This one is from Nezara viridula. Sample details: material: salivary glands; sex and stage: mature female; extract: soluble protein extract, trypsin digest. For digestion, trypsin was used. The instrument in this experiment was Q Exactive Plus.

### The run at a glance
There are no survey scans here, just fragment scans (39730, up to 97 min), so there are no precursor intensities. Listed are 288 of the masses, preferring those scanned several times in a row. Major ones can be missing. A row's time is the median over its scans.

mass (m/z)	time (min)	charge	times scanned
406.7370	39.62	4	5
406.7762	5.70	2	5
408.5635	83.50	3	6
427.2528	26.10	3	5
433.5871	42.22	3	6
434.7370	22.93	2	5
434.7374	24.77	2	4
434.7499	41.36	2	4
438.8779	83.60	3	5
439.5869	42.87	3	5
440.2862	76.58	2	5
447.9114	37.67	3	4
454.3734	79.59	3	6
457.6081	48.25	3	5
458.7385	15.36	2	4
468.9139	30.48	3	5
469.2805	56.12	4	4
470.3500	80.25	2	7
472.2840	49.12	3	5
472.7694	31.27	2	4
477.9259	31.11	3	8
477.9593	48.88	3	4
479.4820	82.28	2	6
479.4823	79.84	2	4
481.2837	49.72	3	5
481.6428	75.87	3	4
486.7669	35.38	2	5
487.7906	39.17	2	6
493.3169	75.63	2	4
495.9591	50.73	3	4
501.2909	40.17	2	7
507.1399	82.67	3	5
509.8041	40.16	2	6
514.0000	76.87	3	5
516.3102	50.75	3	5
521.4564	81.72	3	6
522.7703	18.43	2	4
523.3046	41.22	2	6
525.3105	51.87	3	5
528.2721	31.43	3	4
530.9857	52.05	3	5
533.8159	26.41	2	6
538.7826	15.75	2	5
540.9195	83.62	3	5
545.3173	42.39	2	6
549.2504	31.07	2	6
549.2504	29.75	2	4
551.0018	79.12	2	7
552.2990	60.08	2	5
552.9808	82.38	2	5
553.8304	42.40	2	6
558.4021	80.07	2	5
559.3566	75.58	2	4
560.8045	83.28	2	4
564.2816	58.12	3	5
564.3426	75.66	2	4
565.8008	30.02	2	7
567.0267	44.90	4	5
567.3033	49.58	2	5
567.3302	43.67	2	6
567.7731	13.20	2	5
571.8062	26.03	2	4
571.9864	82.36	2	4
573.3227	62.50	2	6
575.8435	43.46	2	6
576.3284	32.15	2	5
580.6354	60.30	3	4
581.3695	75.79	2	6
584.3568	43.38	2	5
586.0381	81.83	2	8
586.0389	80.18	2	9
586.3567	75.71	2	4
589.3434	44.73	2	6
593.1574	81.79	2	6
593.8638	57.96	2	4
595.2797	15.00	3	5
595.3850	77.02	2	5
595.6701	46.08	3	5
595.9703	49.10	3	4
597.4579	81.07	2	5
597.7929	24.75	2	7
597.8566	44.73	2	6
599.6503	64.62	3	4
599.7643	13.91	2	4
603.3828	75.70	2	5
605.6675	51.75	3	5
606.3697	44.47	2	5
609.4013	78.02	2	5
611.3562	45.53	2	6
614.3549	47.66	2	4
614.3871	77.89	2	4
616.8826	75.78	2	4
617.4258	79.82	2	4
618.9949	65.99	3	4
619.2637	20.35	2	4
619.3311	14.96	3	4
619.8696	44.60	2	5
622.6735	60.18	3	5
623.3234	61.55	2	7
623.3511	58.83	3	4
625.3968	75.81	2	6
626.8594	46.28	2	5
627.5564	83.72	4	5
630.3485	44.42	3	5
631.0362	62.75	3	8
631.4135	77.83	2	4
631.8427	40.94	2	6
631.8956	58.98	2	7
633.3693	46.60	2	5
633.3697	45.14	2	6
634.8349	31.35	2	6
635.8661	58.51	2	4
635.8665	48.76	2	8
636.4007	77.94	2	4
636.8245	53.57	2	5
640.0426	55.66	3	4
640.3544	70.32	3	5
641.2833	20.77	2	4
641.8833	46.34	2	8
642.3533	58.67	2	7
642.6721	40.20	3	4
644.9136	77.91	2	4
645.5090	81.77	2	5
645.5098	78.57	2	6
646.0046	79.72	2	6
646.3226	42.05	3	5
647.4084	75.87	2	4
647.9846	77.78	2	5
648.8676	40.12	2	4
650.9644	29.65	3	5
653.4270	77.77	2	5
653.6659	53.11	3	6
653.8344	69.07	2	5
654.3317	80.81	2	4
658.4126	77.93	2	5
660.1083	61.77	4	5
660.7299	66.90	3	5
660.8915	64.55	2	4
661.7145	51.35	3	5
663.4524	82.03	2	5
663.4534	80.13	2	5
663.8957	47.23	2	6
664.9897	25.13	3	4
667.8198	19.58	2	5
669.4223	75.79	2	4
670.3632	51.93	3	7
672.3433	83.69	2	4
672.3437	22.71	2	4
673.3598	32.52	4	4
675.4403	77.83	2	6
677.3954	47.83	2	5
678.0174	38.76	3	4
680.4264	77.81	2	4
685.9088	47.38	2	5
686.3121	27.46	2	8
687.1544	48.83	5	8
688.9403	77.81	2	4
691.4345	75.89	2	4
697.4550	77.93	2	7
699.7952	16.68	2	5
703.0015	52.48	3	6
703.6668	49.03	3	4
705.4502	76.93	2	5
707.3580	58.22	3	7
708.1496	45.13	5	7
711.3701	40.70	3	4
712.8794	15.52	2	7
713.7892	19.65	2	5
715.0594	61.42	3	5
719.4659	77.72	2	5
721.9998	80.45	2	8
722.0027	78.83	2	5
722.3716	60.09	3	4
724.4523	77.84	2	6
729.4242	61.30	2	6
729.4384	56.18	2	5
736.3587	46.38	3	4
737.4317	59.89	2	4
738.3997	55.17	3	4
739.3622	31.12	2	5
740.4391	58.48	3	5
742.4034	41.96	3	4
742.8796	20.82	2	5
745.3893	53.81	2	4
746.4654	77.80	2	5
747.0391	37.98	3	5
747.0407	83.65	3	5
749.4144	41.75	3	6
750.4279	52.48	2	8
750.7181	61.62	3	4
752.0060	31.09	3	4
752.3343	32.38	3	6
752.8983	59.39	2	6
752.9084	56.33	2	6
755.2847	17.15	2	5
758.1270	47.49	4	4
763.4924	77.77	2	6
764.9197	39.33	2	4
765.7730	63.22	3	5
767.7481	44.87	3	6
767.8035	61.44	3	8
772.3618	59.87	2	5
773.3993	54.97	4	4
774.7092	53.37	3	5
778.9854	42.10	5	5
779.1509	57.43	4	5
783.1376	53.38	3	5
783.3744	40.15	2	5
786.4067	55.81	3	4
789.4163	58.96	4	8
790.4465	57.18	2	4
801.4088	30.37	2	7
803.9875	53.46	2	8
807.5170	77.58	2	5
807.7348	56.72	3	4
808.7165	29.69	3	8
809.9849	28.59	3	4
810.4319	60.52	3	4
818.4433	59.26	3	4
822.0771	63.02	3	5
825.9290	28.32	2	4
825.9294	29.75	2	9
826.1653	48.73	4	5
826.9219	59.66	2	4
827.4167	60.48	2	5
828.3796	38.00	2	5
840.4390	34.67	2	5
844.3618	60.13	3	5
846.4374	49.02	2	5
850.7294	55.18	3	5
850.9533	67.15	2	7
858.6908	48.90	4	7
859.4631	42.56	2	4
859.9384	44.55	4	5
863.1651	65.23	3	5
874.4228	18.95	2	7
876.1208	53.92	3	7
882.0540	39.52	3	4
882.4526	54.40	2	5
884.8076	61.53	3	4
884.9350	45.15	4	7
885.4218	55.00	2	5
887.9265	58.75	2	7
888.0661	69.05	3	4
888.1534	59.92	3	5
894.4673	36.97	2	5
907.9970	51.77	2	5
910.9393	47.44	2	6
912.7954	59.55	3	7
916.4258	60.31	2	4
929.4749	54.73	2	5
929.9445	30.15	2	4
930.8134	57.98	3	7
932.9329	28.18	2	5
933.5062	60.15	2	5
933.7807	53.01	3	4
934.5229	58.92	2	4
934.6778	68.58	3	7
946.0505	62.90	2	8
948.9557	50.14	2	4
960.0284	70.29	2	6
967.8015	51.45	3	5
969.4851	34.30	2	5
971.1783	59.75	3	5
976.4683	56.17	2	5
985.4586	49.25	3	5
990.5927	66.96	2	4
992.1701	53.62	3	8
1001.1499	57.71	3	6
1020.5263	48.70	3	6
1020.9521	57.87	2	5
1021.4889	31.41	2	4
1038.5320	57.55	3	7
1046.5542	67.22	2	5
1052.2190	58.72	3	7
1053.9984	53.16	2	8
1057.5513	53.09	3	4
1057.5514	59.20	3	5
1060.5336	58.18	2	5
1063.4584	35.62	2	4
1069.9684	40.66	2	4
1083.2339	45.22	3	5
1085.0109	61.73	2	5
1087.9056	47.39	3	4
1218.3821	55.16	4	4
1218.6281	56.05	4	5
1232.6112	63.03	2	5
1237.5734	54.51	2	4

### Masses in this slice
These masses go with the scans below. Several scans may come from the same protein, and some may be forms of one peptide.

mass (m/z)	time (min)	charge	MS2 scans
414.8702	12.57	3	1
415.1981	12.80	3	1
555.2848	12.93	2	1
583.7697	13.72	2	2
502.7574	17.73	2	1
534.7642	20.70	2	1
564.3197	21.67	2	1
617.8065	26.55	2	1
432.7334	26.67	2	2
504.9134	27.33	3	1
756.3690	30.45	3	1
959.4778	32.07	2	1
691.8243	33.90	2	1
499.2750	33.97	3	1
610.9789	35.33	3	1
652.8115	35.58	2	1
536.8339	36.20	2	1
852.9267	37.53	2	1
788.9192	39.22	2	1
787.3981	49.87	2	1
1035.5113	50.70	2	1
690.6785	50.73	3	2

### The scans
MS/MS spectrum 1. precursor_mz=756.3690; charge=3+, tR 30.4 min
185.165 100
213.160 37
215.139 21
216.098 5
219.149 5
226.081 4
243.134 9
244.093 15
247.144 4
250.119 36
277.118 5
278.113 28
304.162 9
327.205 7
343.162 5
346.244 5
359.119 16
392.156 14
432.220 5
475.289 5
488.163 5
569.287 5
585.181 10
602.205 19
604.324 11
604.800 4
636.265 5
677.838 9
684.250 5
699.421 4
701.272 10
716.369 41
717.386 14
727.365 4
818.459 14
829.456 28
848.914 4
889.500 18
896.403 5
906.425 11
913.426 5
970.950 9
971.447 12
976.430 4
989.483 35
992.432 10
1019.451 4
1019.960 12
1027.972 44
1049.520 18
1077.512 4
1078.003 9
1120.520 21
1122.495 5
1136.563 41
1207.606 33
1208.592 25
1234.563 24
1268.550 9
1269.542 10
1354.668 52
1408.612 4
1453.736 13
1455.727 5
Assignment: IVNEDNEVFASC(cam)ATLEEAKK
Match confidence: secure, 99%
Alternatives: none
Protein: Alanine--tRNA ligase (NEZAVI_LOCUS494, A0A9P0DY89)
Assignments: 185.165 a2, 1354.668 y12, 1027.972 y18 2+, 1136.563 y10, 213.160 b2, 1207.606 y11, 215.139 int TL, 889.500 y8, 1049.520 y9, 359.119 int NED, 244.093 int NE, 818.459 y7, 1453.736 y13, 971.447 y17 2+ 13C, 604.324 y5, 906.425 y16 2+, 970.950 y17 2+, 677.838 y12 2+, 243.134 int LE, 327.205 b3, 475.289 y4, 346.244 y3, 219.149 int VF-CO, 896.403 b8-NH3, 216.098 int NE-CO, 343.162 int VNE, 488.163 int EDNE, 913.426 b8, 247.144 int VF, 1077.512 y19 2+, 226.081 int NE-H2O, 848.914 y15 2+, 727.365 y13 2+, 1019.451 y18-NH3 2+

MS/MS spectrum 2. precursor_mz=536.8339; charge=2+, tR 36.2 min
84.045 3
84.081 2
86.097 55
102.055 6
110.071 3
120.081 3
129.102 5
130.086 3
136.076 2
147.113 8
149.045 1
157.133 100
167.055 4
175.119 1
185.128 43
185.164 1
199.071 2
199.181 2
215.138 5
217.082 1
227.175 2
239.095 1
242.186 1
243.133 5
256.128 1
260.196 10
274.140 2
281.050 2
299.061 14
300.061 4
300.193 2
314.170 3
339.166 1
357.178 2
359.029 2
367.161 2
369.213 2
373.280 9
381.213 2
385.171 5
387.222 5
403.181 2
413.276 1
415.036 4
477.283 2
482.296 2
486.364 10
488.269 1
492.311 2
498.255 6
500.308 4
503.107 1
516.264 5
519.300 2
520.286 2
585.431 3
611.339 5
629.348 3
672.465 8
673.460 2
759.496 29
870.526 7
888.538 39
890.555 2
Assignment: ALESSVLILK
Match confidence: secure, 99%
Alternatives: none
Protein: Alanine--tRNA ligase (NEZAVI_LOCUS494, A0A9P0DY89)
Assignments: 157.133 a2, 86.097 immonium L/I, 185.128 b2, 888.538 y8, 759.496 y7, 486.364 y4, 260.196 y2, 373.280 y3, 672.465 y6, 147.113 y1, 870.526 y8-H2O, 102.055 immonium E, 387.222 int SSVL, 215.138 int LE-CO, 243.133 int LE, 129.102 y1-H2O, 314.170 b3, 585.431 y5, 84.045 immonium E-H2O, 130.086 y1-NH3, 84.081 immonium K-NH3, 227.175 int LI, 300.193 int SVL, 403.181 int ESSV, 274.140 int SSV, 492.311 y9-H2O 2+, 199.181 int LI-CO, 199.071 int ES-H2O, 413.276 int SVLI, 217.082 int ES, 256.128 int SSV-H2O, 242.186 y2-H2O

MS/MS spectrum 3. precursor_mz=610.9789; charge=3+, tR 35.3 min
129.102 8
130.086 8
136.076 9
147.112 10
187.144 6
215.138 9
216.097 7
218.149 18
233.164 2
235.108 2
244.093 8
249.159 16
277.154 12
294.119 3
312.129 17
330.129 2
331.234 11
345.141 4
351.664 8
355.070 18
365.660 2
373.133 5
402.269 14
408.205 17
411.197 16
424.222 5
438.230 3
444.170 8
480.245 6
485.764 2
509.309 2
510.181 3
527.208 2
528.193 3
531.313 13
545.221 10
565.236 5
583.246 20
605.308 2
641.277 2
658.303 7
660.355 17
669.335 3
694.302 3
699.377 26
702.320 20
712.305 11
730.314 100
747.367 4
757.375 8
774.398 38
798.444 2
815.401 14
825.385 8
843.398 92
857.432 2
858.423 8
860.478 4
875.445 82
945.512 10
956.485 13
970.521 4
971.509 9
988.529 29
Assignment: SSHVGDFIITNEEAIAK
Match confidence: secure, 99%
Alternatives: none
Protein: Alanine--tRNA ligase (NEZAVI_LOCUS494, A0A9P0DY89)
Assignments: 730.314 b7, 843.398 b8, 875.445 y8, 774.398 y7, 988.529 y9, 583.246 b6, 702.320 a7, 218.149 y2, 660.355 y6, 312.129 b3, 411.197 b4, 402.269 y4, 815.401 a8, 956.485 b9, 531.313 y5, 712.305 b7-H2O, 331.234 y3, 147.112 y1, 971.509 y9-NH3, 215.138 int IT, 858.423 y8-NH3, 825.385 b8-H2O, 130.086 y1-NH3, 129.102 y1-H2O, 244.093 int NE, 757.375 y7-NH3, 444.170 int NEEA, 216.097 int TN, 187.144 int IT-CO, 565.236 b6-H2O, 373.133 int NEE, 345.141 int TNE, 970.521 y9-H2O, 294.119 b3-H2O, 438.230 y8 2+, 605.308 p-NH3 3+, 365.660 b7 2+, 330.129 int EEA, 857.432 y8-H2O, 485.764 y9-H2O 2+

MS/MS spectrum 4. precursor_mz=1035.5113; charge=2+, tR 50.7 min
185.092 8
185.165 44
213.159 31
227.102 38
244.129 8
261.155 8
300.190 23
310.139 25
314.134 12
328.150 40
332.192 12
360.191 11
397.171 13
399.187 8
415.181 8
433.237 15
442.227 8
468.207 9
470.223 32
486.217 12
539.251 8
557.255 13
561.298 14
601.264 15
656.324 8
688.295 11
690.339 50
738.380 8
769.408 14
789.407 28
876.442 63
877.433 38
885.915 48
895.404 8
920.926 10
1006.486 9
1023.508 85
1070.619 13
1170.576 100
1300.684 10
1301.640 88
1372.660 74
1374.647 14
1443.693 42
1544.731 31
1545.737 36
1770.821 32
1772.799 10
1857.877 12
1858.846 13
Assignment: VISPETAAMFFSVEQTANK
Match confidence: secure, 99%
Alternatives: none
Protein: Alanine--tRNA ligase (NEZAVI_LOCUS494, A0A9P0DY89)
Assignments: 1170.576 y10, 1023.508 y9, 1372.660 y12, 876.442 y8, 690.339 y6, 885.915 y16 2+, 185.165 a2, 1443.693 y13, 328.150 int PET, 227.102 int PE, 1545.737 y14 13C, 470.223 int PETAA, 1770.821 y16, 213.159 b2, 1544.731 y14, 789.407 y7, 310.139 int PET-H2O, 300.190 b3, 433.237 y4, 601.264 int PETAAM, 561.298 y5, 769.408 b8, 1857.877 y17, 332.192 y3, 314.134 int SPE, 920.926 y17-NH3 2+, 1006.486 y9-NH3, 185.092 int SP, 399.187 int PETA, 261.155 y2, 244.129 y2-NH3, 415.181 int SPET

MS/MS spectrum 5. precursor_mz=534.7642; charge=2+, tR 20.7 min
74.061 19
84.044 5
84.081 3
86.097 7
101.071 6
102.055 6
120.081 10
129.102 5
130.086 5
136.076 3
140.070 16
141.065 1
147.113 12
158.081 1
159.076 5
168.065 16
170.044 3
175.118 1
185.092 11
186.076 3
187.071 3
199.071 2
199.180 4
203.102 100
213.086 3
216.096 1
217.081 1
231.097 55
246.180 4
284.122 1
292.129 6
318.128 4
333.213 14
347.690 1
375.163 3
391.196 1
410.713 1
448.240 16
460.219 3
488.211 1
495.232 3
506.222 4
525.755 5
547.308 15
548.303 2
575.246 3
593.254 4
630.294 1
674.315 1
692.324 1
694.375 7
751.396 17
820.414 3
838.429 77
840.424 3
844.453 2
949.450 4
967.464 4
Assignment: TESGFVDSVK
Match confidence: secure, 99%
Alternatives: none
Protein: Alanine--tRNA ligase (NEZAVI_LOCUS494, A0A9P0DY89)
Assignments: 203.102 a2, 838.429 y8, 231.097 b2, 74.061 a1, 751.396 y7, 448.240 y4, 547.308 y5, 333.213 y3, 147.113 y1, 120.081 immonium F, 694.375 y6, 292.129 int SGF, 102.055 immonium E, 525.755 p-H2O 2+, 129.102 y1-H2O, 84.044 immonium E-H2O, 130.086 y1-NH3, 246.180 y2, 967.464 y9, 949.450 y9-H2O, 318.128 b3, 84.081 immonium K-NH3, 820.414 y8-H2O, 213.086 b2-H2O, 199.071 int ES-H2O, 391.196 int SGFV, 217.081 int ES, 410.713 y8-H2O 2+, 347.690 y6 2+

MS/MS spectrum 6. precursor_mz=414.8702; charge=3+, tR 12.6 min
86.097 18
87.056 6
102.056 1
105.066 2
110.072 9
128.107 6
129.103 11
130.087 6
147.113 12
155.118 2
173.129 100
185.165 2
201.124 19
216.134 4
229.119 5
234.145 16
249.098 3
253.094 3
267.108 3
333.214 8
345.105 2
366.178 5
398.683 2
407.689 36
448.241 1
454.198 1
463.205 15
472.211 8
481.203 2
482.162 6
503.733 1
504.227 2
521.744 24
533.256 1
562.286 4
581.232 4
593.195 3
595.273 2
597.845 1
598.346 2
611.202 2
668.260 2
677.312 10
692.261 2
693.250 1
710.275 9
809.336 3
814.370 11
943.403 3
Assignment: SIVEHDNDVSK
Match confidence: secure, 99%
Alternatives: none
Protein: Alanine--tRNA ligase (NEZAVI_LOCUS494, A0A9P0DY89)
Assignments: 173.129 a2, 407.689 y7 2+, 521.744 y9 2+, 201.124 b2, 86.097 immonium L/I, 234.145 y2, 463.205 y8-H2O 2+, 147.113 y1, 814.370 y7, 129.103 y1-H2O, 677.312 y6, 110.072 immonium H, 333.214 y3, 472.211 y8 2+, 482.162 int HDND, 87.056 immonium N, 130.087 y1-NH3, 229.119 int VE, 366.178 int VEH, 216.134 y2-H2O, 562.286 y5, 267.108 int EH, 249.098 int EH-H2O, 253.094 int HD, 398.683 y7-H2O 2+, 345.105 int DND, 481.203 int VEHD, 102.056 immonium E, 448.241 y4

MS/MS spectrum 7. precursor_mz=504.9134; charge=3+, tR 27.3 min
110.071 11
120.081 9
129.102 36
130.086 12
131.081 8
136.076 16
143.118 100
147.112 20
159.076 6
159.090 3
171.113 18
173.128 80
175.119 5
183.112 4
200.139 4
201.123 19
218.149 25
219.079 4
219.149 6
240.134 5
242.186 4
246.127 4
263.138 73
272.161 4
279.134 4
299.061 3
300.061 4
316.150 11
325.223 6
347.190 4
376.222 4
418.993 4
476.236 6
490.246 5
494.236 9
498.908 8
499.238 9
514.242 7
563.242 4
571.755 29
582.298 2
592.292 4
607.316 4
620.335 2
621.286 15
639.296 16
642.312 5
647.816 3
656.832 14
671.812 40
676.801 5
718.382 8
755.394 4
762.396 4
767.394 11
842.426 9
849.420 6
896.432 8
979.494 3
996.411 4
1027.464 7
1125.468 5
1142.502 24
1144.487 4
Assignment: GLTVDMEKYEEAK
Match confidence: secure, 99%
Alternatives: none
Protein: Alanine--tRNA ligase (NEZAVI_LOCUS494, A0A9P0DY89)
Assignments: 143.118 a2, 671.812 y11 2+, 129.102 y1-H2O, 571.755 y9 2+, 218.149 y2, 1142.502 y9, 147.112 y1, 201.123 y2-NH3, 171.113 b2, 639.296 y5, 136.076 immonium Y, 621.286 y10 2+, 130.086 y1-NH3, 316.150 int TVD, 767.394 y6, 499.238 p-NH3 3+, 896.432 y7, 498.908 p-H2O 3+, 514.242 y8 2+, 1027.464 y8, 476.236 y4, 1125.468 y9-NH3, 347.190 y3, 200.139 y2-H2O, 563.242 y9-NH3 2+, 272.161 b3

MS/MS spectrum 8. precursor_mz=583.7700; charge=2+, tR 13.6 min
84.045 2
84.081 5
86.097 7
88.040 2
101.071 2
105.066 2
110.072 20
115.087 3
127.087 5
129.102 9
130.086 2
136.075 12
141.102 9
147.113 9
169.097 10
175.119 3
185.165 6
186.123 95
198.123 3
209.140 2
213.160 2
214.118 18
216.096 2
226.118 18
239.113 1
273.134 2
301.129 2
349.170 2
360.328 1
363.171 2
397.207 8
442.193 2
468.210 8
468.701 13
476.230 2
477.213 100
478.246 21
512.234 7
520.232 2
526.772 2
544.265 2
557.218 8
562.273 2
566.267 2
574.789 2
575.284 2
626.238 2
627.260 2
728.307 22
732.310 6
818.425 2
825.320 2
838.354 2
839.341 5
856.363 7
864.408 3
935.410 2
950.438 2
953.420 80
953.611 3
Assignment: NVPQTDDSYK
Match confidence: secure, 99%
Alternatives: none
Protein: Alanine--tRNA ligase (NEZAVI_LOCUS494, A0A9P0DY89)
Assignments: 477.213 y8 2+, 186.123 a2, 953.420 y8, 728.307 y6, 214.118 b2, 226.118 int PQ, 468.701 y8-NH3 2+, 136.075 immonium Y, 147.113 y1, 129.102 y1-H2O, 557.218 int PQTDD, 468.210 y8-H2O 2+, 397.207 y3, 512.234 y4, 856.363 y7, 84.081 immonium K-NH3, 198.123 int PQ-CO, 88.040 immonium D, 838.354 y7-H2O, 442.193 int PQTD, 935.410 y8-H2O, 101.071 immonium Q, 130.086 y1-NH3, 84.045 immonium Q-NH3, 627.260 y5

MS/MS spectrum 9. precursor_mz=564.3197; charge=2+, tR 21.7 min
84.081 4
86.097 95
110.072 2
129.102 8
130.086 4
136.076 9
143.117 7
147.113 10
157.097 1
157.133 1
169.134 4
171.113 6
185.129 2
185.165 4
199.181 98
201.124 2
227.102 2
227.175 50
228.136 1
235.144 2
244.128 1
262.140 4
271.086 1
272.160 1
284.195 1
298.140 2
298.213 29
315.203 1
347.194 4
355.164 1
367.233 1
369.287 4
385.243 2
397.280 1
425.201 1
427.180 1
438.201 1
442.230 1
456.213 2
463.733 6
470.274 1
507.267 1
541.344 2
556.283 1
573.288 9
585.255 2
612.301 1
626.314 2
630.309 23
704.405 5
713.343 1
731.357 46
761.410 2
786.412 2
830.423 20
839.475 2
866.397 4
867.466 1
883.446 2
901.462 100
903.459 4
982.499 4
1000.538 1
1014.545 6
Assignment: IIAVTGPEAEK
Match confidence: secure, 99%
Alternatives: none
Protein: Alanine--tRNA ligase (NEZAVI_LOCUS494, A0A9P0DY89)
Assignments: 901.462 y9, 199.181 a2, 86.097 immonium L/I, 227.175 b2, 731.357 y7, 298.213 b3, 630.309 y6, 830.423 y8, 147.113 y1, 573.288 y5, 129.102 y1-H2O, 143.117 int AV-CO, 171.113 int AV, 1014.545 y10, 130.086 y1-NH3, 84.081 immonium K-NH3, 347.194 y3, 369.287 a4, 185.129 int IA, 883.446 y9-H2O, 298.140 int PEA, 385.243 int IAVT, 227.102 int PE, 201.124 int VT, 355.164 int GPEA, 397.280 b4, 272.160 int AVT, 284.195 int IAV, 713.343 y7-H2O, 157.133 int IA-CO, 442.230 y9-H2O 2+, 612.301 y6-H2O, 427.180 int PEAE

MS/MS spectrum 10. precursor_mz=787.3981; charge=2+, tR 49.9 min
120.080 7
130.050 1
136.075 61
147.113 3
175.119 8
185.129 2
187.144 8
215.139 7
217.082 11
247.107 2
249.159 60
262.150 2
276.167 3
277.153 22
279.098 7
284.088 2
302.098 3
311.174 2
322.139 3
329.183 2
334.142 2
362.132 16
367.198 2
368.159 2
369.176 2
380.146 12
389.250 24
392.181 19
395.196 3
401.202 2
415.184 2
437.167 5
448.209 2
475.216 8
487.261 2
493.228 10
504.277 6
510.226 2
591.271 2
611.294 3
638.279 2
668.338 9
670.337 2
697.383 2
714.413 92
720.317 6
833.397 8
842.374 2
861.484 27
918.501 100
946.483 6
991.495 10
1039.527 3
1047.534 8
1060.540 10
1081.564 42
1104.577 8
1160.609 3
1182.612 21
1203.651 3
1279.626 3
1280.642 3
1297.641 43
Assignment: LYDTYGFPLDLTR
Match confidence: secure, 99%
Alternatives: none
Protein: Alanine--tRNA ligase (NEZAVI_LOCUS494, A0A9P0DY89)
Assignments: 918.501 y8, 714.413 y6, 136.075 immonium Y, 249.159 a2, 1297.641 y11, 1081.564 y9, 861.484 y7, 389.250 y3, 277.153 b2, 1182.612 y10, 392.181 b3, 362.132 int YDT-H2O, 380.146 int YDT, 217.082 int DT, 493.228 b4, 475.216 b4-H2O, 175.119 y1, 187.144 int LT-CO, 215.139 int LT, 120.080 immonium F, 279.098 int YD, 504.277 y4, 437.167 int DTYG, 276.167 y2, 1279.626 y11-H2O, 322.139 int TYG, 697.383 y6-NH3, 842.374 b7-H2O, 638.279 b5-H2O, 368.159 int YGF

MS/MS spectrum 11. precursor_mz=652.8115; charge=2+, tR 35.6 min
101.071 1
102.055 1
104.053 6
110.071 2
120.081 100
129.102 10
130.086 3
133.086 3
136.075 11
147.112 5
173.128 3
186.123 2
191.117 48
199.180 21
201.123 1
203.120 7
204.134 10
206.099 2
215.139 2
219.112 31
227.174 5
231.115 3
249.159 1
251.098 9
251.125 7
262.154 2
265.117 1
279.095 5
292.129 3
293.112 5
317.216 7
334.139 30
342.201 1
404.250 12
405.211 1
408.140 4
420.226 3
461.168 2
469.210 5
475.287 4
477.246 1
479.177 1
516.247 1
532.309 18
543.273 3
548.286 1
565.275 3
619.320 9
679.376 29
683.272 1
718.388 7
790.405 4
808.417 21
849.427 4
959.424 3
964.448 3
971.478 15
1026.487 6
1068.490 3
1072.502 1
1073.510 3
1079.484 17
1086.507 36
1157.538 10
Assignment: FADYEFGASLGK
Match confidence: secure, 99%
Alternatives: none
Protein: Alanine--tRNA ligase (NEZAVI_LOCUS494, A0A9P0DY89)
Assignments: 120.081 immonium F, 191.117 a2, 1086.507 y10, 219.112 b2, 334.139 b3, 679.376 y7, 808.417 y8, 532.309 y6, 971.478 y9, 404.250 y4, 136.075 immonium Y, 1157.538 y11, 204.134 y2, 129.102 y1-H2O, 317.216 y3, 147.112 y1, 279.095 int DY, 293.112 int YE, 475.287 y5, 790.405 y8-H2O, 408.140 int DYE, 173.128 int SL-CO, 1068.490 y10-H2O, 130.086 y1-NH3, 186.123 y2-H2O, 102.055 immonium E, 479.177 int ADYE, 201.123 int SL, 265.117 int YE-CO
Likely interfering peptide: LIDDMVAQC(cam)LK/2 at m/z 653.33, with 227.174 b2, 342.201 b3, 420.226 y3, 548.286 y4, 619.320 y5, 718.388 y6, 849.427 y7, 1079.484 y9

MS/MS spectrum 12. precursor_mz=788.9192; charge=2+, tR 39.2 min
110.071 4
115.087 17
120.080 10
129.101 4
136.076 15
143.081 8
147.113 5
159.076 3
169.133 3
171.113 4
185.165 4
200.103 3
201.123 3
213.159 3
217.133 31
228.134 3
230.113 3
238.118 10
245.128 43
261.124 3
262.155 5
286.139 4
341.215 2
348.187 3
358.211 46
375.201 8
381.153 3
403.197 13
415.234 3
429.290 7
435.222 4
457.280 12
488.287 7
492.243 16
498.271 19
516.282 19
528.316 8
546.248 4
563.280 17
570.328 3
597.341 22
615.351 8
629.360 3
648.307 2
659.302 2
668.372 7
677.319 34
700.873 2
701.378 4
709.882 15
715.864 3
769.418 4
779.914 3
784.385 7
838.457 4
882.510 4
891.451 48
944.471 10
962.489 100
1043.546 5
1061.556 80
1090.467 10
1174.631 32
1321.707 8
Assignment: GTPFLVATLNAGSNSK
Match confidence: secure, 99%
Alternatives: none
Protein: Alanine--tRNA ligase (NEZAVI_LOCUS494, A0A9P0DY89)
Assignments: 962.489 y10, 1061.556 y11, 891.451 y9, 358.211 int PFL, 245.128 int PF, 677.319 y7, 1174.631 y12, 217.133 int PF-CO, 597.341 b6-H2O, 516.282 b5, 498.271 b5-H2O, 563.280 y6, 492.243 y5, 709.882 y14 2+, 403.197 b4, 457.280 int PFLV, 944.471 y10-H2O, 238.118 b3-H2O, 120.080 immonium F, 615.351 b6, 375.201 a4, 528.316 int PFLVA, 1321.707 y13, 668.372 b7-H2O, 488.287 a5, 147.113 y1, 1043.546 y11-H2O, 546.248 y6-NH3, 129.101 y1-H2O, 185.165 int LV-CO, 769.418 b8-H2O, 435.222 y4, 882.510 b9-H2O, 701.378 y14-NH3 2+, 171.113 int VA, 213.159 int LV, 159.076 b2, 228.134 a3, 348.187 y3, 629.360 int PFLVAT, 779.914 p-H2O 2+, 700.873 y14-H2O 2+, 659.302 y7-H2O

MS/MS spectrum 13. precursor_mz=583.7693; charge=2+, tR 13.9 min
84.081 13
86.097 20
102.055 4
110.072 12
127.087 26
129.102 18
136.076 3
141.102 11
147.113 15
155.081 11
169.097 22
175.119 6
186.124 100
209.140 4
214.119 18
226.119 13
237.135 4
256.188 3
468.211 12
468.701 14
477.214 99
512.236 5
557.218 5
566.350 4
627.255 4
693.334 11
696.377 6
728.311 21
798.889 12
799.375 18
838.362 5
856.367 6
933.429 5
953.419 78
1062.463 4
Same precursor as scan 8 and at about the same time. Recurring here: scan 8's b2, y1, y4, y5, y6, y7, y8 and y8 2+.
Assignment: NVPQTDDSYK
Match confidence: secure, 99%
Alternatives: none
Protein: Alanine--tRNA ligase (NEZAVI_LOCUS494, A0A9P0DY89)
Assignments: 186.124 a2, 477.214 y8 2+, 953.419 y8, 728.311 y6, 214.119 b2, 129.102 y1-H2O, 147.113 y1, 468.701 y8-NH3 2+, 226.119 int PQ, 84.081 immonium K-NH3, 468.211 y8-H2O 2+, 856.367 y7, 512.236 y4, 557.218 int PQTDD, 838.362 y7-H2O, 627.255 y5, 136.076 immonium Y

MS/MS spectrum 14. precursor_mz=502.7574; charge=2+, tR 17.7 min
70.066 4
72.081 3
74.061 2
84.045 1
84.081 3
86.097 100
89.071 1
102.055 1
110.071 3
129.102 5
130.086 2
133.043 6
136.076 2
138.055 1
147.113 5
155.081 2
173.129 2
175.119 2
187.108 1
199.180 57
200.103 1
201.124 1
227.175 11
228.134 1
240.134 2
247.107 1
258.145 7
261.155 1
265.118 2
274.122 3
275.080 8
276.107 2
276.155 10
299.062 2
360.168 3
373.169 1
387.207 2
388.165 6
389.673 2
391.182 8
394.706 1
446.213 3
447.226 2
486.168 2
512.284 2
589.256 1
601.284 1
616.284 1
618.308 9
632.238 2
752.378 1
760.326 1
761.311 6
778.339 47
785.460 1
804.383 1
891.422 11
Assignment: IIC(cam)NIDEK
Match confidence: secure, 99%
Alternatives: none
Protein: Alanine--tRNA ligase (NEZAVI_LOCUS494, A0A9P0DY89)
Assignments: 86.097 immonium L/I, 199.180 a2, 778.339 y6, 227.175 b2, 891.422 y7, 276.155 y2, 618.308 y5, 275.080 int C(cam)N, 391.182 y3, 258.145 y2-H2O, 133.043 immonium C(cam), 761.311 y6-NH3, 388.165 int IC(cam)N, 147.113 y1, 129.102 y1-H2O, 84.081 immonium K-NH3, 274.122 int IC(cam), 446.213 y7 2+, 389.673 y6 2+, 130.086 y1-NH3, 387.207 b3, 760.326 y6-H2O, 228.134 int NI, 102.055 immonium E, 601.284 y5-NH3, 373.169 y3-H2O, 84.045 immonium E-H2O

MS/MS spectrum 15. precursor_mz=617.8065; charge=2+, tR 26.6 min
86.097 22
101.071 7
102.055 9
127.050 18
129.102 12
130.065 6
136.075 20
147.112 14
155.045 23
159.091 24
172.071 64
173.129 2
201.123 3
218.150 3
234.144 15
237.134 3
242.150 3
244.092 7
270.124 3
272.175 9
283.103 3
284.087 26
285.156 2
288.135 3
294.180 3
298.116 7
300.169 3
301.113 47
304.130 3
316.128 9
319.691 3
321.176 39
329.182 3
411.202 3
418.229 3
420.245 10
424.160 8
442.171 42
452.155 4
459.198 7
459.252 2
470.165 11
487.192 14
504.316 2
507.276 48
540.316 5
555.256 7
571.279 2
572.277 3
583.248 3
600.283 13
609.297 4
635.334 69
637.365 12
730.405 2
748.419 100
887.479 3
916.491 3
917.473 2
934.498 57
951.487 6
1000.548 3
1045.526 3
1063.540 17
Assignment: GNEWIQSVSSK
Match confidence: secure, 99%
Alternatives: none
Protein: Alanine--tRNA ligase (NEZAVI_LOCUS494, A0A9P0DY89)
Assignments: 748.419 y7, 635.334 y6, 172.071 b2, 934.498 y8, 507.276 y5, 301.113 b3, 321.176 y3, 284.087 b3-NH3, 159.091 immonium W, 155.045 b2-NH3, 86.097 immonium L/I, 1063.540 y9, 234.144 y2, 147.112 y1, 487.192 b4, 129.102 y1-H2O, 470.165 b4-NH3, 420.245 y4, 102.055 immonium E, 272.175 int WI-CO, 316.128 int EW, 101.071 immonium Q, 244.092 int NE, 459.198 a4, 298.116 int EW-H2O, 609.297 p-NH3 2+, 288.135 int EW-CO, 242.150 int IQ, 583.248 b5-NH3, 283.103 b3-H2O, 300.169 int WI, 1045.526 y9-H2O, 329.182 int IQS, 916.491 y8-H2O, 917.473 y8-NH3, 730.405 y7-H2O

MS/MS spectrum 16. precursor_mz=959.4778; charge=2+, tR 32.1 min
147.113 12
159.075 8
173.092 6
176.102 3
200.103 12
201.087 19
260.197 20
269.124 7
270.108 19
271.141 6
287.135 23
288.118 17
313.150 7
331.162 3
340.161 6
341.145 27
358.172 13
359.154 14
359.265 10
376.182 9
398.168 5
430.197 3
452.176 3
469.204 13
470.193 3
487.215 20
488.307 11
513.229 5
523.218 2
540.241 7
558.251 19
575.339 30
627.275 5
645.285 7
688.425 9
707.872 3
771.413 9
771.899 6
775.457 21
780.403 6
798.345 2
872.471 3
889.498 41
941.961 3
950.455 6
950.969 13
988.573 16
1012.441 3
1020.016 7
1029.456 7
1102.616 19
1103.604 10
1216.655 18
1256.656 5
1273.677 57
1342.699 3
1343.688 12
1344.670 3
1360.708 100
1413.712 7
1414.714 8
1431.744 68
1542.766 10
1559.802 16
Assignment: AESAQASGNNVNSLSEVLK
Match confidence: secure, 99%
Alternatives: none
Protein: Alanine--tRNA ligase (NEZAVI_LOCUS494, A0A9P0DY89)
Assignments: 1360.708 y13, 1431.744 y14, 1273.677 y12, 889.498 y8, 575.339 y5, 341.145 b4-H2O, 287.135 int SAQ, 775.457 y7, 260.197 y2, 487.215 b5, 270.108 b3-H2O, 1102.616 y10, 201.087 b2, 558.251 b6, 1216.655 y11, 288.118 b3, 988.573 y9, 1559.802 y15, 359.154 b4, 469.204 b5-H2O, 358.172 int SAQA, 950.969 p-NH3 2+, 200.103 int AQ, 1343.688 y13-NH3, 147.113 y1, 488.307 y4, 1542.766 y15-NH3, 359.265 y3, 688.425 y6, 1414.714 y14-NH3, 159.075 int SA, 645.285 b7, 269.124 int SAQ-H2O, 540.241 b6-H2O, 1029.456 b11, 271.141 int AQA, 771.899 y15-NH3 2+, 173.092 a2, 780.403 y15 2+, 627.275 b7-H2O, 1256.656 y12-NH3, 1342.699 y13-H2O, 872.471 y8-NH3, 470.193 b5-NH3, 331.162 a4, 1012.441 b11-NH3, 798.345 b9-H2O

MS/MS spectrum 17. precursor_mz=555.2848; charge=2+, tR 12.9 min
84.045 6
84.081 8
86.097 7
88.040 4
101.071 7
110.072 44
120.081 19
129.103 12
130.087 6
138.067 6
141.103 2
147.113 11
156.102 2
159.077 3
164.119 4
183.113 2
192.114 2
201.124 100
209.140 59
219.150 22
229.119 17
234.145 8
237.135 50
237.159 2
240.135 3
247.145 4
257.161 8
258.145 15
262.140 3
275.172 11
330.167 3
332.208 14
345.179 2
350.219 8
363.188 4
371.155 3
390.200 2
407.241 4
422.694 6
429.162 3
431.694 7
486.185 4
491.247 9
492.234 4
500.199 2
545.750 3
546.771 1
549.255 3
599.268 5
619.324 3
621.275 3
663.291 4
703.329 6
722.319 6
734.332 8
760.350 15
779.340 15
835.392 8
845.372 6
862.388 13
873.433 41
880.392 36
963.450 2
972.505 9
Assignment: HVLGPDTDQK
Match confidence: secure, 99%
Alternatives: none
Protein: Alanine--tRNA ligase (NEZAVI_LOCUS494, A0A9P0DY89)
Assignments: 209.140 a2, 237.135 b2, 110.072 immonium H, 873.433 y8, 760.350 y7, 258.145 y2-NH3, 332.208 b3-H2O, 129.103 y1-H2O, 275.172 y2, 147.113 y1, 491.247 y4, 972.505 y9, 835.392 b8, 350.219 b3, 257.161 y2-H2O, 84.081 immonium K-NH3, 86.097 immonium L/I, 101.071 immonium Q, 130.087 y1-NH3, 84.045 immonium Q-NH3, 703.329 y6, 88.040 immonium D, 407.241 b4, 429.162 int PDTD, 371.155 int GPDT, 619.324 b6, 963.450 b9, 390.200 y3, 546.771 p-NH3 2+
Likely interfering peptide: DITGTEEESK/2 at m/z 554.75, with 229.119 b2, 234.145 y2, 330.167 b3, 363.188 y3, 492.234 y4, 621.275 y5, 722.319 y6, 779.340 y7, 880.392 y8

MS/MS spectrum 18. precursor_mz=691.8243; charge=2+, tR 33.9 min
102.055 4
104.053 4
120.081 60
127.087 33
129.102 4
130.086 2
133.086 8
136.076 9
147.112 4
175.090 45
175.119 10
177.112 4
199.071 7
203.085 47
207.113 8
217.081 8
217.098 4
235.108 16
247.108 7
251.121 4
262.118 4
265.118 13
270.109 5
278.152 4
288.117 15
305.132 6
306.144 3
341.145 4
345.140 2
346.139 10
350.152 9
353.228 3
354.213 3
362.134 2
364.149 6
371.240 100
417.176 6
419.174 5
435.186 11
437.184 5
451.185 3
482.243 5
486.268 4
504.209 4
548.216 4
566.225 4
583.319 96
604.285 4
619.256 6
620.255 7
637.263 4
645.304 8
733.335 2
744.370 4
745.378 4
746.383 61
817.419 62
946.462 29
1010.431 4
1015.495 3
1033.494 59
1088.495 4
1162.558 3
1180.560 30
Assignment: AMFSEAYPDPVR
Match confidence: secure, 99%
Alternatives: none
Protein: Alanine--tRNA ligase (NEZAVI_LOCUS494, A0A9P0DY89)
Assignments: 371.240 y3, 583.319 y5, 817.419 y7, 746.383 y6, 120.081 immonium F, 1033.494 y9, 203.085 b2, 175.090 a2, 1180.560 y10, 946.462 y8, 235.108 int FS, 288.117 int SEA, 435.186 int FSEA, 175.119 y1, 346.139 int FSE-H2O, 136.076 immonium Y, 350.152 b3, 217.081 int SE, 207.113 int FS-CO, 199.071 int SE-H2O, 364.149 int FSE, 619.256 b6-H2O, 437.184 b4, 419.174 b4-H2O, 270.109 int SEA-H2O, 486.268 y4, 102.055 immonium E, 566.225 b5, 637.263 b6, 217.098 int FS-H2O, 548.216 b5-H2O, 104.053 immonium M, 451.185 int SEAY, 354.213 y3-NH3, 1162.558 y10-H2O, 353.228 y3-H2O

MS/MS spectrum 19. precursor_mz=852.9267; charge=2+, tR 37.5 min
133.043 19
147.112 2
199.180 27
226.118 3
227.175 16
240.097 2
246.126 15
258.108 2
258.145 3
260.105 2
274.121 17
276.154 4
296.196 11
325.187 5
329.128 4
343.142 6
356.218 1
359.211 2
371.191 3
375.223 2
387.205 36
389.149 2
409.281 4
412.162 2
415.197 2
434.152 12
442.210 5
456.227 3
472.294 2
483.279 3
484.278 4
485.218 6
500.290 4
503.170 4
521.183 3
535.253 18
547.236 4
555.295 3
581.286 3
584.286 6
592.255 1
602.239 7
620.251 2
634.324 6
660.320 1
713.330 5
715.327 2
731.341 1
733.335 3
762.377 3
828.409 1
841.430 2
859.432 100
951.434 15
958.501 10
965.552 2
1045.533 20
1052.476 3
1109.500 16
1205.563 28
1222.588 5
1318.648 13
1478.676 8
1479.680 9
Assignment: IIC(cam)LC(cam)SVPQVC(cam)VEK
Match confidence: secure, 99%
Alternatives: none
Protein: Alanine--tRNA ligase (NEZAVI_LOCUS494, A0A9P0DY89)
Assignments: 859.432 y7, 387.205 b3, 1205.563 y10, 199.180 a2, 1045.533 y9, 133.043 immonium C(cam), 535.253 y4, 274.121 int IC(cam), 227.175 b2, 246.126 int IC(cam)-CO, 1318.648 y11, 434.152 int C(cam)LC(cam), 958.501 y8, 1479.680 y12 13C, 1478.676 y12, 634.324 y5, 584.286 int PQVC(cam)V, 485.218 int PQVC(cam), 713.330 int PQVC(cam)VE, 325.187 int VPQ, 547.236 int IC(cam)LC(cam), 500.290 b4, 276.154 y2, 258.145 y2-H2O, 226.118 int PQ, 521.183 int C(cam)LC(cam)S, 762.377 y6, 375.223 y3, 147.112 y1, 389.149 int C(cam)VE, 359.211 a3, 472.294 a4, 841.430 y7-H2O, 260.105 int VC(cam), 660.320 b5, 828.409 b7-H2O

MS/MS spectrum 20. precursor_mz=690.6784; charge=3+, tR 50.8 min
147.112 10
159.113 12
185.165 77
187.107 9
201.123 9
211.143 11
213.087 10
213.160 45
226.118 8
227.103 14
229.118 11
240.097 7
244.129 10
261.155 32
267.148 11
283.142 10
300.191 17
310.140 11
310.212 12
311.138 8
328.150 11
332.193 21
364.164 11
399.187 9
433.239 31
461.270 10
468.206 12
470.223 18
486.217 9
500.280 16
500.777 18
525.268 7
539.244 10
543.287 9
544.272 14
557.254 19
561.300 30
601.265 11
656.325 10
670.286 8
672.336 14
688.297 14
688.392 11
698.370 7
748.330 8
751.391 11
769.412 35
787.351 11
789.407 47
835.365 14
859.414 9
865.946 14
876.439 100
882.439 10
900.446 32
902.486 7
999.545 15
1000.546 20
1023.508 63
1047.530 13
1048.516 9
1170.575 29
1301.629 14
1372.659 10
Same neutral mass as scan 4, in a different charge state and at about the same time. Shared peaks include scan 4's y3, y4, y5, y7, y8, y9, y10 and y12.
Assignment: VISPETAAMFFSVEQTANK
Match confidence: secure, 99%
Alternatives: none
Protein: Alanine--tRNA ligase (NEZAVI_LOCUS494, A0A9P0DY89)
Assignments: 876.439 y8, 185.165 a2, 1023.508 y9, 789.407 y7, 213.160 b2, 769.412 b8, 900.446 b9, 261.155 y2, 433.239 y4, 561.300 y5, 1170.575 y10, 332.193 y3, 470.223 int PETAA, 300.191 b3, 227.103 int PE, 544.272 y5-NH3, 672.336 y6-H2O, 159.113 int SV-CO, 310.140 int PET-H2O, 229.118 int VE, 751.391 b8-H2O, 601.265 int PETAAM, 328.150 int PET, 147.112 y1, 882.439 b9-H2O, 1372.659 y12, 244.129 y2-NH3, 201.123 int IS, 859.414 y8-NH3, 187.107 int SV, 399.187 int PETA, 543.287 y5-H2O, 698.370 b7

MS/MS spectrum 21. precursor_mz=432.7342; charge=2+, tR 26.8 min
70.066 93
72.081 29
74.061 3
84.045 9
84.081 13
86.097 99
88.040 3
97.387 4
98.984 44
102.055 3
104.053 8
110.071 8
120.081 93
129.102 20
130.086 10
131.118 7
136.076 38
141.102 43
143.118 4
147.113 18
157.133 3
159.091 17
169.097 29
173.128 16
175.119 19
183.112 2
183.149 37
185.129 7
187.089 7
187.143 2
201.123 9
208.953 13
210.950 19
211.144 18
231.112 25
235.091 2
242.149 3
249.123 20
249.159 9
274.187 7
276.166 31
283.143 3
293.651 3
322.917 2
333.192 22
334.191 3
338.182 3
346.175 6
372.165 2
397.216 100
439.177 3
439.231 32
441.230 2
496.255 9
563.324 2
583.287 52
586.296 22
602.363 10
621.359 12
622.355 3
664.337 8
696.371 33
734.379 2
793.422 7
Assignment: APISYWK
Match confidence: secure, 99%
Alternatives: none
Protein: Alanine--tRNA ligase (NEZAVI_LOCUS494, A0A9P0DY89)
Assignments: 397.216 y6 2+, 86.097 immonium L/I, 70.066 immonium P, 583.287 y4, 141.102 a2, 136.076 immonium Y, 183.149 int PI-CO, 696.371 y5, 169.097 b2, 333.192 y2, 129.102 y1-H2O, 147.113 y1, 211.144 int PI, 159.091 immonium W, 173.128 int IS-CO, 84.081 immonium K-NH3, 130.086 y1-NH3, 496.255 y3, 201.123 int IS, 793.422 y6, 283.143 y4-H2O 2+, 183.112 int IS-H2O

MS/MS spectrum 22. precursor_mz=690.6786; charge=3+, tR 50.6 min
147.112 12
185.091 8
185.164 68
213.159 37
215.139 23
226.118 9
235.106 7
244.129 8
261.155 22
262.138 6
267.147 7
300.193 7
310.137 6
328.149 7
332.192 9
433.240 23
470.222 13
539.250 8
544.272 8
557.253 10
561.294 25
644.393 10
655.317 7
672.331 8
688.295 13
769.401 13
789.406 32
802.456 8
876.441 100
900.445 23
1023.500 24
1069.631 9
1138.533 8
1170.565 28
The same precursor as scan 20 and at about the same time. Shared peaks include that scan's y2, y3, y4, y5, y7, y8, y9 and y10.
Assignment: VISPETAAMFFSVEQTANK
Match confidence: secure, 99%
Alternatives: none
Protein: Alanine--tRNA ligase (NEZAVI_LOCUS494, A0A9P0DY89)
Assignments: 876.441 y8, 185.164 a2, 213.159 b2, 789.406 y7, 1170.565 y10, 561.294 y5, 1023.500 y9, 433.240 y4, 900.445 b9, 261.155 y2, 769.401 b8, 470.222 int PETAA, 147.112 y1, 332.192 y3, 244.129 y2-NH3, 672.331 y6-H2O, 544.272 y5-NH3, 185.091 int SP, 235.106 int FS, 300.193 b3, 328.149 int PET, 310.137 int PET-H2O

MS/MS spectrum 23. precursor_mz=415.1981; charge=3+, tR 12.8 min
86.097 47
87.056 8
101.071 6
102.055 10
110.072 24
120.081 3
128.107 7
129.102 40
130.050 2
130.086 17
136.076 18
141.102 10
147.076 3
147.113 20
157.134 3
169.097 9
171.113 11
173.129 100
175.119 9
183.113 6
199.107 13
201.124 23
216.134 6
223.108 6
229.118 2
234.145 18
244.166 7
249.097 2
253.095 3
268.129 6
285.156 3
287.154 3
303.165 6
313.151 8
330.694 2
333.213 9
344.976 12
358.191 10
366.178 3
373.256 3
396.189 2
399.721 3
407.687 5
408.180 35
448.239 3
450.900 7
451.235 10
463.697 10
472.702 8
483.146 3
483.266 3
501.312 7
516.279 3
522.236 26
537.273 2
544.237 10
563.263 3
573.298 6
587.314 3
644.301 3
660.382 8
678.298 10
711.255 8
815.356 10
Compared with scan 6, this peptide measures about 0.98 Da heavier. Shared peaks include that scan's b2, y1, y2, y3 and y4. Moved by the same mass, divided by the ion's charge: scan 6's y5 to 563.263, y6 to 678.298, y7 to 815.356, y7 2+ to 408.180, y8 2+ to 472.702.
Assignment: SIVEHDN(deam)DVSK
Match confidence: secure, 98%
Alternatives: none
Protein: Alanine--tRNA ligase (NEZAVI_LOCUS494, A0A9P0DY89)
Assignments: 173.129 a2, 86.097 immonium L/I, 129.102 y1-H2O, 408.180 y7 2+, 522.236 y9 2+, 110.072 immonium H, 201.124 b2, 147.113 y1, 234.145 y2, 130.086 y1-NH3, 815.356 y7, 463.697 y8-H2O 2+, 102.055 immonium E, 678.298 y6, 333.213 y3, 472.702 y8 2+, 216.134 y2-H2O, 183.113 b2-H2O, 366.178 int VEH, 448.239 y4, 483.146 int HDN(deam)D, 563.263 y5, 253.095 int HD, 229.118 int VE

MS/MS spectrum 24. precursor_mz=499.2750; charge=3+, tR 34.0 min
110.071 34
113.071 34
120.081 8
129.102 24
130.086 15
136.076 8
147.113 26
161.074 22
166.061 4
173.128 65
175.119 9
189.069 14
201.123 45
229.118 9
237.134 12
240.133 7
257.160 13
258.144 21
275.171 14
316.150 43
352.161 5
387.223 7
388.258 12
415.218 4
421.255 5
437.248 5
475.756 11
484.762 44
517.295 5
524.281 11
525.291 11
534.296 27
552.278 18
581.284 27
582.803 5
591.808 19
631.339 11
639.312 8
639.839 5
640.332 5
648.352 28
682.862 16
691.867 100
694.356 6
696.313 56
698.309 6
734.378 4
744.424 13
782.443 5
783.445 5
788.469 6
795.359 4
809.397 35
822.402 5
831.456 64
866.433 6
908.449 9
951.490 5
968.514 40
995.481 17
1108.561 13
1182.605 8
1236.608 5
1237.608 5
Assignment: ISLDVHSLNELQK
Match confidence: secure, 99%
Alternatives: none
Protein: Alanine--tRNA ligase (NEZAVI_LOCUS494, A0A9P0DY89)
Assignments: 691.867 y12 2+, 173.128 a2, 831.456 y7, 201.123 b2, 484.762 y8 2+, 316.150 int SLD, 968.514 y8, 110.071 immonium H, 648.352 y11 2+, 534.296 y9 2+, 147.113 y1, 129.102 y1-H2O, 258.144 y2-NH3, 591.808 y10 2+, 682.862 y12-H2O 2+, 130.086 y1-NH3, 275.171 y2, 744.424 y6, 257.160 y2-H2O, 1108.561 b10, 237.134 int VH, 388.258 y3, 525.291 y9-H2O 2+, 475.756 y8-H2O 2+, 631.339 y5, 229.118 int LD, 1182.605 y10, 639.839 y11-NH3 2+, 951.490 y8-NH3, 352.161 int DVH, 437.248 int VHSL, 517.295 y4, 582.803 y10-H2O 2+, 734.378 b7-H2O, 415.218 int SLDV
Likely interfering peptide: GMIDC(cam)FVR/2 at m/z 499.23, with 175.119 y1, 189.069 b2, 421.255 y3, 581.284 y4, 696.313 y5, 809.397 y6

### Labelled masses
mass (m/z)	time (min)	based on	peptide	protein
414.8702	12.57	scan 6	SIVEHDNDVSK	Alanine--tRNA ligase (A0A9P0DY89)
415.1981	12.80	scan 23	SIVEHDN(deam)DVSK	Alanine--tRNA ligase (A0A9P0DY89)
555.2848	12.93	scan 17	HVLGPDTDQK	Alanine--tRNA ligase (A0A9P0DY89)
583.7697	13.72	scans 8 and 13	NVPQTDDSYK	Alanine--tRNA ligase (A0A9P0DY89)
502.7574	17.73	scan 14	IIC(cam)NIDEK	Alanine--tRNA ligase (A0A9P0DY89)
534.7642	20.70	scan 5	TESGFVDSVK	Alanine--tRNA ligase (A0A9P0DY89)
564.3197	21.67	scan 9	IIAVTGPEAEK	Alanine--tRNA ligase (A0A9P0DY89)
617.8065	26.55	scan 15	GNEWIQSVSSK	Alanine--tRNA ligase (A0A9P0DY89)
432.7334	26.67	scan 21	APISYWK	Alanine--tRNA ligase (A0A9P0DY89)
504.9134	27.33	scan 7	GLTVDMEKYEEAK	Alanine--tRNA ligase (A0A9P0DY89)
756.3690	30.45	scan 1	IVNEDNEVFASC(cam)ATLEEAKK	Alanine--tRNA ligase (A0A9P0DY89)
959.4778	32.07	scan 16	AESAQASGNNVNSLSEVLK	Alanine--tRNA ligase (A0A9P0DY89)
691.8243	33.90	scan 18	AMFSEAYPDPVR	Alanine--tRNA ligase (A0A9P0DY89)
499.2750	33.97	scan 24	ISLDVHSLNELQK	Alanine--tRNA ligase (A0A9P0DY89)
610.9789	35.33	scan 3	SSHVGDFIITNEEAIAK	Alanine--tRNA ligase (A0A9P0DY89)
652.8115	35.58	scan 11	FADYEFGASLGK	Alanine--tRNA ligase (A0A9P0DY89)
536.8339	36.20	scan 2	ALESSVLILK	Alanine--tRNA ligase (A0A9P0DY89)
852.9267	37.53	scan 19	IIC(cam)LC(cam)SVPQVC(cam)VEK	Alanine--tRNA ligase (A0A9P0DY89)
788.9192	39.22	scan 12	GTPFLVATLNAGSNSK	Alanine--tRNA ligase (A0A9P0DY89)
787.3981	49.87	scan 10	LYDTYGFPLDLTR	Alanine--tRNA ligase (A0A9P0DY89)
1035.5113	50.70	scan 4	VISPETAAMFFSVEQTANK	Alanine--tRNA ligase (A0A9P0DY89)
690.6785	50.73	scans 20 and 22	VISPETAAMFFSVEQTANK	Alanine--tRNA ligase (A0A9P0DY89)

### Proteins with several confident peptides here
- Scans 1, 2, 3, 4, 5, 6, 7, 8, 9, 10, 11, 12, 13, 14, 15, 16, 17, 18, 19, 20, 21, 22, 23 and 24: 20 peptides of Alanine--tRNA ligase (NEZAVI_LOCUS494, A0A9P0DY89). These scans cover residues 411-423, 430-442, 460-472, 474-483, 496-507, 513-522, 588-595, 616-625, 659-678, 684-695, 731-747, 752-762, 769-778, 794-811, 854-869, 880-912, 916-926 and 935-953 of its 1141 residues.